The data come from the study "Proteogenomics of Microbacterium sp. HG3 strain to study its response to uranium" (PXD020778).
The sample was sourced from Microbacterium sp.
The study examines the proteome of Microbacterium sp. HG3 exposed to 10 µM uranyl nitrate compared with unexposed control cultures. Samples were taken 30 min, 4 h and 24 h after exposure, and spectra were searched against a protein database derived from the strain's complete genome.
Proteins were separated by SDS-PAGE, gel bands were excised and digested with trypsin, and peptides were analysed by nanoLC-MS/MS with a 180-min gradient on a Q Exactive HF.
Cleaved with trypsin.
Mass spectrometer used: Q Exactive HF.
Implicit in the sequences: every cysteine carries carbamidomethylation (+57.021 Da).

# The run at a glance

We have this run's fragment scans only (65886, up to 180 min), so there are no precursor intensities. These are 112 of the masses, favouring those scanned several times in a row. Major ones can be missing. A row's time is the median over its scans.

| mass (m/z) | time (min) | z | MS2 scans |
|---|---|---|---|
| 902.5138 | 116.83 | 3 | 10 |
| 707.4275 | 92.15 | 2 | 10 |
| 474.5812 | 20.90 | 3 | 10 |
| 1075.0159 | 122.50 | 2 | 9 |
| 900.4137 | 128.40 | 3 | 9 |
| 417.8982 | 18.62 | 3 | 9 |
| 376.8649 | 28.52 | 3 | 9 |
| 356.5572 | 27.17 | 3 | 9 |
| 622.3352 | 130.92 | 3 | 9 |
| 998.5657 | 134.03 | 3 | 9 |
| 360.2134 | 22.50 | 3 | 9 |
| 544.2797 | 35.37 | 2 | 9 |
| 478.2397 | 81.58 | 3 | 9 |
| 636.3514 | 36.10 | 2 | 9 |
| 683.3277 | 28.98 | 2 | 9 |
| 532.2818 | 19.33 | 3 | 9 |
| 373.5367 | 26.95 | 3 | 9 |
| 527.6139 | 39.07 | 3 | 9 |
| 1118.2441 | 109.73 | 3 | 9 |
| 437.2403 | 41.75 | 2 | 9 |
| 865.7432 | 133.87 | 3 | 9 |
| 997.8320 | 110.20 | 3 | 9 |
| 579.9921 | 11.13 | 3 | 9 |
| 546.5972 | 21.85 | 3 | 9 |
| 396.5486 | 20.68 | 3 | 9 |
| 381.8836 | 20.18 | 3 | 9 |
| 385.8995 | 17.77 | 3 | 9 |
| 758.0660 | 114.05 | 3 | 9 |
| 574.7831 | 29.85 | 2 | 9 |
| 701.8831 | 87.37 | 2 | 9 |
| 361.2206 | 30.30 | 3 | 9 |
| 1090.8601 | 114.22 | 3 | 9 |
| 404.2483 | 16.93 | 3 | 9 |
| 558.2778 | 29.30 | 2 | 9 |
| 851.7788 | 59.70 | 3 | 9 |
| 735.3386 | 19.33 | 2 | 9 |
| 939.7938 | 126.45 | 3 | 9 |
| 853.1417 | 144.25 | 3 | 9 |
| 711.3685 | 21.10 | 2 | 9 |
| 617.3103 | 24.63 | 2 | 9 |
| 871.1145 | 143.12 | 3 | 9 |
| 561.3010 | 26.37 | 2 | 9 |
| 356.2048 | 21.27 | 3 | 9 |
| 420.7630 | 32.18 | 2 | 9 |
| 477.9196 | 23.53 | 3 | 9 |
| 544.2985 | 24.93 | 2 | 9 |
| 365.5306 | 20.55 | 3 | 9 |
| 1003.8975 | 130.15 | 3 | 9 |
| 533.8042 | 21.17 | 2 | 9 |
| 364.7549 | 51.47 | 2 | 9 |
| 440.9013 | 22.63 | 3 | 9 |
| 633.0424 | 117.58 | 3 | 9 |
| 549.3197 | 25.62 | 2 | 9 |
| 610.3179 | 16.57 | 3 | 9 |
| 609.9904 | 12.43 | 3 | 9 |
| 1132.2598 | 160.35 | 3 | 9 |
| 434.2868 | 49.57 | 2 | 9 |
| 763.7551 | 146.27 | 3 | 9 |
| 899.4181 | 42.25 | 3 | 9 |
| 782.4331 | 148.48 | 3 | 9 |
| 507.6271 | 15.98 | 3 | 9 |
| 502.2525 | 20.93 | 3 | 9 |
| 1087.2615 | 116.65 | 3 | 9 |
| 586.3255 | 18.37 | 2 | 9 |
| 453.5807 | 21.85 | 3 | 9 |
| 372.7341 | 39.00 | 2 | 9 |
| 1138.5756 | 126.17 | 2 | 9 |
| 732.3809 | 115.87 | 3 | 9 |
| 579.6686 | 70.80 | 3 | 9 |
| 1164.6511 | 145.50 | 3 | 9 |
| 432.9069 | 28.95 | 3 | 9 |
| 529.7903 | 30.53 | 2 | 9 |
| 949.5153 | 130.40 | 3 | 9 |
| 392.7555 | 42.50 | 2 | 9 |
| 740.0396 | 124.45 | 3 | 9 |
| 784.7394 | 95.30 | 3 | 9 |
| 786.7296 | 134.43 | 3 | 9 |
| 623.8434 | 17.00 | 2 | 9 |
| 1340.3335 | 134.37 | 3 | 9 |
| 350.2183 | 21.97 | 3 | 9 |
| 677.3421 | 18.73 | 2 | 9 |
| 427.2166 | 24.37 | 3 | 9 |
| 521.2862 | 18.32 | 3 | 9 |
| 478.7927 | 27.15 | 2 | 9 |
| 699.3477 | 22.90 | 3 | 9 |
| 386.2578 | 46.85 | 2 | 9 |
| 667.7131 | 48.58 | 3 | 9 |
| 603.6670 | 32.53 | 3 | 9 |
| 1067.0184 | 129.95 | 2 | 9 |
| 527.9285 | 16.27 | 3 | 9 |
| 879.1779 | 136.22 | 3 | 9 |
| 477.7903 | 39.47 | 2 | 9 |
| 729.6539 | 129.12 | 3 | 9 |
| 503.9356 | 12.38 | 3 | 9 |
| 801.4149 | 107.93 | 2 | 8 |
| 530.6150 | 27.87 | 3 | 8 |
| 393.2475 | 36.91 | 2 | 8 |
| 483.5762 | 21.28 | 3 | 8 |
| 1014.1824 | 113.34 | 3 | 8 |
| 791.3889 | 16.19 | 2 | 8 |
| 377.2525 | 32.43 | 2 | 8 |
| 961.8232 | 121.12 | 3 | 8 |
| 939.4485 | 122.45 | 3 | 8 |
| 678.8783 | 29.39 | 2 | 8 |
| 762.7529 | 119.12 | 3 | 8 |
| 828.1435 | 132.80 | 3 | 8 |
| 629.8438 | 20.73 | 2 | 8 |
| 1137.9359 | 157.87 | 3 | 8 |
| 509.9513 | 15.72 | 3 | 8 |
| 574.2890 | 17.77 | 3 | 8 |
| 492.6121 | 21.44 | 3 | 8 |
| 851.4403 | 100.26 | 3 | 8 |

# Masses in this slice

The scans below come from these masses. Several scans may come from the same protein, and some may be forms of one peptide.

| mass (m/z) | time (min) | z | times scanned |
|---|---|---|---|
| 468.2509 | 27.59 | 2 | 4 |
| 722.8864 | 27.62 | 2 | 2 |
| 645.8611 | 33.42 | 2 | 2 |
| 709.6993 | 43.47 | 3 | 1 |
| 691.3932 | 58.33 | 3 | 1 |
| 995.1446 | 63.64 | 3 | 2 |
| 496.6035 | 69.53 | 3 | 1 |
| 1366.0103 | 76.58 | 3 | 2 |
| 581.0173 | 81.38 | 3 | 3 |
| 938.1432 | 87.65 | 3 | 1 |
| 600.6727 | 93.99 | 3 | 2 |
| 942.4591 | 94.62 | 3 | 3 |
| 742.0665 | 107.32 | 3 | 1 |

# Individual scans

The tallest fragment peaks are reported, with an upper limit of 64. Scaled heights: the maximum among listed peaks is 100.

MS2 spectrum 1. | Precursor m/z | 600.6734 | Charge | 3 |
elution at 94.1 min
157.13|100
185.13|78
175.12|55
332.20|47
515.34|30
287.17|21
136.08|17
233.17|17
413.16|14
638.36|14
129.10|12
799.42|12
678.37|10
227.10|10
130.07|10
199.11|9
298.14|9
Matched peaks: a2 at 157.13; y1 at 175.12; b2 at 185.13; int(PE-CO) at 199.11; int(PE) at 227.10; int(PEA) at 298.14; b3 at 332.20; int(PEAD) at 413.16; y4 at 515.34; y12²⁺ at 678.37
Ranked matches:
- IAFLPEADVLTDALRR, probability 90%

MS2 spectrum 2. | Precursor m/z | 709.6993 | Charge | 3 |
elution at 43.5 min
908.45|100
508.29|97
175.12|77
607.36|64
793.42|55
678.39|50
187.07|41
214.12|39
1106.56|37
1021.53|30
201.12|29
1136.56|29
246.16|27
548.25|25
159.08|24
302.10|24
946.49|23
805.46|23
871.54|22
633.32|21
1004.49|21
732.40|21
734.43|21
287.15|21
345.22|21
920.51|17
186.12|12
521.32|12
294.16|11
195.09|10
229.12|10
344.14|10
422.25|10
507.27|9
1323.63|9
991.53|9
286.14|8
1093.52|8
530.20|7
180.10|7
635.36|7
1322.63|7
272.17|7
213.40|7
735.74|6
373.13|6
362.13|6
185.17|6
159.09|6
Matched peaks: int(AD-CO) at 159.08; y1 at 175.12; int(AD) at 187.07; int(GH) at 195.09; int(DL-CO) at 201.12; int(DL) at 229.12; y2 at 246.16; int(VAD) at 286.14; int(VGH) at 294.16; int(DAD) at 302.10; int(DLD) at 344.14; y3 at 345.22; int(ADAD) at 373.13; b4 at 422.25; y4 at 508.29; b5 at 521.32; y5 at 607.36; b6 at 635.36; y6 at 678.39; b7 at 734.43; y7 at 793.42; b8 at 805.46; y8 at 908.45; b9 at 920.51; b10 at 991.53; y9 at 1021.53; b11 at 1106.56; y10 at 1136.56; y12 at 1322.63; y12 M+1 at 1323.63
Ranked matches:
- KVGHVNVADADLDDAVYVAR, probability 99%
Likely also present: GGVIM(+15.99)DVVTADQAK [z=2] - b3 at 214.12; y6 at 633.32; y9 at 946.49; y10 at 1093.52

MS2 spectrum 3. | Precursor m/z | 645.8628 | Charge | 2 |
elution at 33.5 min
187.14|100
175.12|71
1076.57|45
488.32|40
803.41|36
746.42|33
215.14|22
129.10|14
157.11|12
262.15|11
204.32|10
Matched peaks: y1-H2O at 157.11; y1 at 175.12; y4 at 488.32; b7 at 803.41
Ranked matches:
- RYSAPIDTVIR, probability 50%
- RYSAPIDTVLR, probability 5%
Mass alone cannot separate the I and L versions.
Protein: GNAT family N-acetyltransferase (NMQ05_11190, A0ACD4B2B8, Microbacterium maritypicum), if the peptide is right

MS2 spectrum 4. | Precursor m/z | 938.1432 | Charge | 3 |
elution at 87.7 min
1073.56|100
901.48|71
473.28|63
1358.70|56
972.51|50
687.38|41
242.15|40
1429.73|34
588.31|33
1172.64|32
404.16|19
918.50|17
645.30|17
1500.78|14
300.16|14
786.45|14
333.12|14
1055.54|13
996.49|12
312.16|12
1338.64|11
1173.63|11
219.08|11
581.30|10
Matched peaks: int(AM(+15.99)) at 219.08; b3 at 242.15; int(PDV) at 312.16; int(M(+15.99)GQ) at 333.12; int(AM(+15.99)GQ) at 404.16; y5 at 473.28; y6 at 588.31; b7 at 645.30; y7 at 687.38; y8 at 786.45; y9 at 901.48; y10 at 972.51; y11-H2O at 1055.54; y11 at 1073.56; y12 at 1172.64; y14 at 1358.70; y15 at 1429.73; y16 at 1500.78
Ranked matches:
- AVAM(+15.99)GQAPDVVKEAAGEVTADVVDGGLAR, probability 90%

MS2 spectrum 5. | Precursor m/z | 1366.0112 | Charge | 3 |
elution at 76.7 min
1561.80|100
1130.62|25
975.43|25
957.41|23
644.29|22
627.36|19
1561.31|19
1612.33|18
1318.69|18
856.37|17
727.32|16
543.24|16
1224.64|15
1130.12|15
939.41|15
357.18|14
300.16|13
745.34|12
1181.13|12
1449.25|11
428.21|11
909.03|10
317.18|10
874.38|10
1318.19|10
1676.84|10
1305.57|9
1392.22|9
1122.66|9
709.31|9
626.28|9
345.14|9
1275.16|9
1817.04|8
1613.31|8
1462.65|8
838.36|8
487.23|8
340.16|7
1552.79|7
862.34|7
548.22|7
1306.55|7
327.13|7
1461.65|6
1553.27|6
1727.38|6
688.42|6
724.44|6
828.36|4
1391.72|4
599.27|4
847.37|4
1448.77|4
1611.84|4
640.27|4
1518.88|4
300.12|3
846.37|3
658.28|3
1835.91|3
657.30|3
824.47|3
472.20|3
Matched peaks: b3 at 300.16; int(QDT-H2O) at 327.13; int(PQN) at 340.16; int(QDT) at 345.14; int(DIQ) at 357.18; b4 at 428.21; int(DIQD) at 472.20; int(PQNF) at 487.23; b5 at 543.24; b6-H2O at 626.28; y7 at 627.36; b6 at 644.29; y14²⁺ at 688.42; b7-H2O at 727.32; b7 at 745.34; b8-H2O at 856.37; b8 at 874.38; y19²⁺ at 909.03; b9-H2O at 957.41; b9 at 975.43; y12 at 1122.66; y23²⁺ at 1130.12; y23²⁺ M+1 at 1130.62; y27²⁺ at 1318.19; y27²⁺ M+1 at 1318.69; y28²⁺ at 1391.72; y28²⁺ M+1 at 1392.22; y29²⁺ at 1448.77; b13 at 1461.65; b13 M+1 at 1462.65; y31-NH3²⁺ at 1552.79; y31²⁺ at 1561.31; y32²⁺ at 1611.84; y19 at 1817.04
Ranked matches:
- ADIQDTTETPQNFSTSTPETDAVEAAPRPVLSVPGAAVGR, probability 90%

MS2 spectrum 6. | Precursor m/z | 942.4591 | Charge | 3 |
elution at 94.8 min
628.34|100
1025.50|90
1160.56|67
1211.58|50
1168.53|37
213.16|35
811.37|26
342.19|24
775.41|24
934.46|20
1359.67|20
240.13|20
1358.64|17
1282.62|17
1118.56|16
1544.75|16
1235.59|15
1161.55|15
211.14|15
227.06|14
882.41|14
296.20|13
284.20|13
Matched peaks: int(PL) at 211.14; b3 at 342.19; y5 at 628.34; y6 at 775.41; b8 at 811.37; b9 at 882.41; y15-H2O²⁺ at 934.46; y8 at 1025.50; b12 at 1168.53; y9 at 1211.58; y10 at 1358.64
Ranked matches:
- RANPEAGDAGTQIGQFWSYFPLQDR as its M+1 isotope, probability 90%

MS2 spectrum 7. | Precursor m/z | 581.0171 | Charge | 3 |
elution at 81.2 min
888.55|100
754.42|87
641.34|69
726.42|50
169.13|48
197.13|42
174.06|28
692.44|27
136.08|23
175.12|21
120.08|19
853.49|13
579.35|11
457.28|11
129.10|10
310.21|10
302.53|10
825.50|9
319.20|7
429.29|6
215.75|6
Matched peaks: F immonium at 120.08; y1-H2O at 129.10; int(VP-CO) at 169.13; int(VP) at 197.13; int(LVP) at 310.21; y3 at 319.20; int(PVLF) at 457.28; y5 at 579.35; b6 at 641.34; y6 at 692.44; a7 at 726.42; b7 at 754.42; a8 at 825.50; b8 at 853.49; y8 at 888.55
Ranked matches:
- LREAGNLVPVLFLTAK, probability 90%

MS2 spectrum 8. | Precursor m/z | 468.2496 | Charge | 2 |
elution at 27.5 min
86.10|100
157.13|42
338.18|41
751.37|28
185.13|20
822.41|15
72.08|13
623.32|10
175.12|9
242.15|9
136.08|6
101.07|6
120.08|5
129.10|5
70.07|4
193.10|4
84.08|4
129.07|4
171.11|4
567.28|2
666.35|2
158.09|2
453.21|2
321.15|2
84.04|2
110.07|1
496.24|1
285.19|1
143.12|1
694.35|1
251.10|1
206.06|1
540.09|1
Matched peaks: L/I immonium at 86.10; int(AG-CO) at 101.07; int(AG) at 129.07; Y immonium at 136.08; int(GL-CO) at 143.12; a2 at 157.13; y1-NH3 at 158.09; int(GL) at 171.11; y1 at 175.12; b2 at 185.13; b3 at 242.15; y2-NH3 at 321.15; y2 at 338.18; y3 at 453.21; y5 at 623.32; y6 at 694.35; y7 at 751.37; y8 at 822.41
Ranked matches:
- LAGAGLDYR, probability 99%
Protein: GNAT family N-acetyltransferase (NMQ05_11190, A0ACD4B2B8, Microbacterium maritypicum)

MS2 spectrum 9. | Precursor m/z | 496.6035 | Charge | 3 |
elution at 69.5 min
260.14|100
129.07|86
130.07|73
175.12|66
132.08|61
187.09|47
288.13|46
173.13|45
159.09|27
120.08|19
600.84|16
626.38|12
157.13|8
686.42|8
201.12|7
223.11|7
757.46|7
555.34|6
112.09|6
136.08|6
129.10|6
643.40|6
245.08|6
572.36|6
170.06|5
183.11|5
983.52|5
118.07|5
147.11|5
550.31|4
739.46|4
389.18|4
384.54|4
Matched peaks: R-NH3 immonium at 112.09; W immonium at 159.09; int(TV-CO) at 173.13; y1 at 175.12; int(TV-H2O) at 183.11; int(TV) at 201.12; int(DE) at 245.08; a2 at 260.14; b2 at 288.13; b3 at 389.18; y10²⁺ at 550.31; y5-NH3 at 555.34; y5 at 572.36; y11²⁺ at 600.84; y6-NH3 at 626.38; y6 at 643.40; y7-NH3 at 739.46; y9-NH3 at 983.52
Ranked matches:
- TWTVDELAAAVRR, probability 90%

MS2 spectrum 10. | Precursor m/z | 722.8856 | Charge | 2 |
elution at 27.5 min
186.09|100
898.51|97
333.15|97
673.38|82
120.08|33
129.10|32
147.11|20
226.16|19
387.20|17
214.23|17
Matched peaks: F immonium at 120.08; y1-H2O at 129.10; y1 at 147.11; b2 at 186.09; int(PK) at 226.16; b3 at 333.15; y6 at 673.38; y8 at 898.51
Ranked matches:
- ANFVDPKPQAMVK, probability 90%

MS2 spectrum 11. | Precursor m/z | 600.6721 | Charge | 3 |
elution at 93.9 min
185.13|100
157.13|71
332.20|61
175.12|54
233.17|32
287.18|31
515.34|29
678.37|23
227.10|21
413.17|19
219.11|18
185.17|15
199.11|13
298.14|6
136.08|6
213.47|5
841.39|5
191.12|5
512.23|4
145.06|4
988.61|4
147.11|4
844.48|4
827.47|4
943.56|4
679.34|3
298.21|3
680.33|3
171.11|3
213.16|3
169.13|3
The same precursor as scan 1 and at about the same time. Shared peaks include scan 1's b2, b3, y1, y4 and y12²⁺.
Matched peaks: a2 at 157.13; y1 at 175.12; b2 at 185.13; int(VL-CO) at 185.17; int(AF-CO) at 191.12; int(PE-CO) at 199.11; int(VL) at 213.16; int(AF) at 219.11; int(PE) at 227.10; int(PEA) at 298.14; b3 at 332.20; int(PEAD) at 413.17; int(PEADV) at 512.23; y4 at 515.34; y12²⁺ at 678.37; y7-NH3 at 827.47
Ranked matches:
- IAFLPEADVLTDALRR, probability 90%

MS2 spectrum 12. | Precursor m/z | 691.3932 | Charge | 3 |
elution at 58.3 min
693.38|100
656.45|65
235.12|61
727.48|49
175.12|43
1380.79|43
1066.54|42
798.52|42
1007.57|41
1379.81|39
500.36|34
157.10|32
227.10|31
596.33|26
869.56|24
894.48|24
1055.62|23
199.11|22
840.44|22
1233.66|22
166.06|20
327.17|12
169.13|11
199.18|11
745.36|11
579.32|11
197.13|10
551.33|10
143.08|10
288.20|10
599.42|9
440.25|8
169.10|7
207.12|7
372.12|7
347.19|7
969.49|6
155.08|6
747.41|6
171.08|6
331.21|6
Matched peaks: no assignments
Ranked matches: none found
Some peaks fit a peptide that may have been co-isolated: LINTHPAFLPEFPGAHGVR [z=3] - y1 at 175.12; y3 at 331.21; b5 at 579.32; y6 at 596.33; y7 at 693.38; b7 at 747.41; y8 at 840.44; b8 at 894.48; y9 at 969.49; b9 at 1007.57; y10 at 1066.54; b11 at 1233.66

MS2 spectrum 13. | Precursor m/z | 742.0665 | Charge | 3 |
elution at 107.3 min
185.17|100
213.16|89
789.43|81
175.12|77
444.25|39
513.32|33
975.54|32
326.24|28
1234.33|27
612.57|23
Matched peaks: y1 at 175.12; a2 at 185.17; b2 at 213.16; b3 at 326.24; y4 at 513.32; y6 at 789.43; y8 at 975.54
Ranked matches:
- VLLAYDLGFQQSVFEQPLR as its M+1 isotope, probability 90%

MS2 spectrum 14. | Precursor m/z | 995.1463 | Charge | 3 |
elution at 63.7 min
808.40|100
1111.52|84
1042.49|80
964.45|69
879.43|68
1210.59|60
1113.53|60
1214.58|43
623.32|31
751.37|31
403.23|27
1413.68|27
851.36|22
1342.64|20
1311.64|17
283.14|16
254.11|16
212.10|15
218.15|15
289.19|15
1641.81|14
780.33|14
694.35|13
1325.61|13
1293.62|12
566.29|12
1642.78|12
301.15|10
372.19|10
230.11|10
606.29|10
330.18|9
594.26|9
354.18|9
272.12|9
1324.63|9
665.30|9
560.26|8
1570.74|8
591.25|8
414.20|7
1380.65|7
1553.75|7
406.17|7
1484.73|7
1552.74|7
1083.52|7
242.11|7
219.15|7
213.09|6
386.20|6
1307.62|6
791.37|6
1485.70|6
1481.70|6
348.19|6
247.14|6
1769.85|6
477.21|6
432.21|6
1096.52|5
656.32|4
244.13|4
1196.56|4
Matched peaks: int(QT-H2O) at 212.10; y2 at 218.15; int(FV-CO) at 219.15; int(QT) at 230.11; int(TAA) at 244.13; int(FV) at 247.14; int(AQT-H2O) at 283.14; y3 at 289.19; int(AQT) at 301.15; int(FVT-H2O) at 330.18; int(FVT) at 348.19; int(TAAQ) at 372.19; y4-NH3 at 386.20; y4 at 403.23; int(AGYN) at 406.17; y5 at 566.29; b7 at 594.26; y6-NH3 at 606.29; y6 at 623.32; b14²⁺ at 656.32; b8 at 665.30; y7 at 694.35; y8 at 751.37; b9 at 780.33; y9-NH3 at 791.37; y9 at 808.40; b10 at 851.36; y10 at 879.43; b11 at 964.45; y11 at 1042.49; a12 at 1083.52; y12-NH3 at 1096.52; b12 at 1111.52; y12 at 1113.53; y13-H2O at 1196.56; b13 at 1210.59; y13 at 1214.58; b14-H2O at 1293.62; b14 at 1311.64; y14-H2O at 1324.63; y14-NH3 at 1325.61; y14 at 1342.64; b15-H2O at 1380.65; y15 at 1413.68; b16-H2O at 1481.70; y16 at 1484.73; b17-H2O at 1552.74; b17-H2O M+1 at 1553.75; b17 at 1570.74; b19 at 1769.85
Ranked matches:
- AAAADGHADALFVTSTAAQTAYAGGAGYNAAK, probability 99%

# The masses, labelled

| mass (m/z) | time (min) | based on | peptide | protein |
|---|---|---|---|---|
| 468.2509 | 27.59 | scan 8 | LAGAGLDYR | GNAT family N-acetyltransferase (A0ACD4B2B8) |
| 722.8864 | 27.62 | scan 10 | ANFVDPKPQAMVK | - |
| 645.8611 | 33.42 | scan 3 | RYSAPIDTVIR (uncertain) | GNAT family N-acetyltransferase (A0ACD4B2B8), if the peptide is right |
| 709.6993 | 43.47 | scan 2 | KVGHVNVADADLDDAVYVAR | - |
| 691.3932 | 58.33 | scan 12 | unlabelled | - |
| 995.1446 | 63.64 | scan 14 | AAAADGHADALFVTSTAAQTAYAGGAGYNAAK | - |
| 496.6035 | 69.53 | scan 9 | TWTVDELAAAVRR | - |
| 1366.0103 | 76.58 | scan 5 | ADIQDTTETPQNFSTSTPETDAVEAAPRPVLSVPGAAVGR | - |
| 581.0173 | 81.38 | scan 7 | LREAGNLVPVLFLTAK | - |
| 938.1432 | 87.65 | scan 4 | AVAM(+15.99)GQAPDVVKEAAGEVTADVVDGGLAR | - |
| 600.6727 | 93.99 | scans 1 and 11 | IAFLPEADVLTDALRR | - |
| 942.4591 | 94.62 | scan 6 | RANPEAGDAGTQIGQFWSYFPLQDR as its M+1 isotope | - |
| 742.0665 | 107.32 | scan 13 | VLLAYDLGFQQSVFEQPLR as its M+1 isotope | - |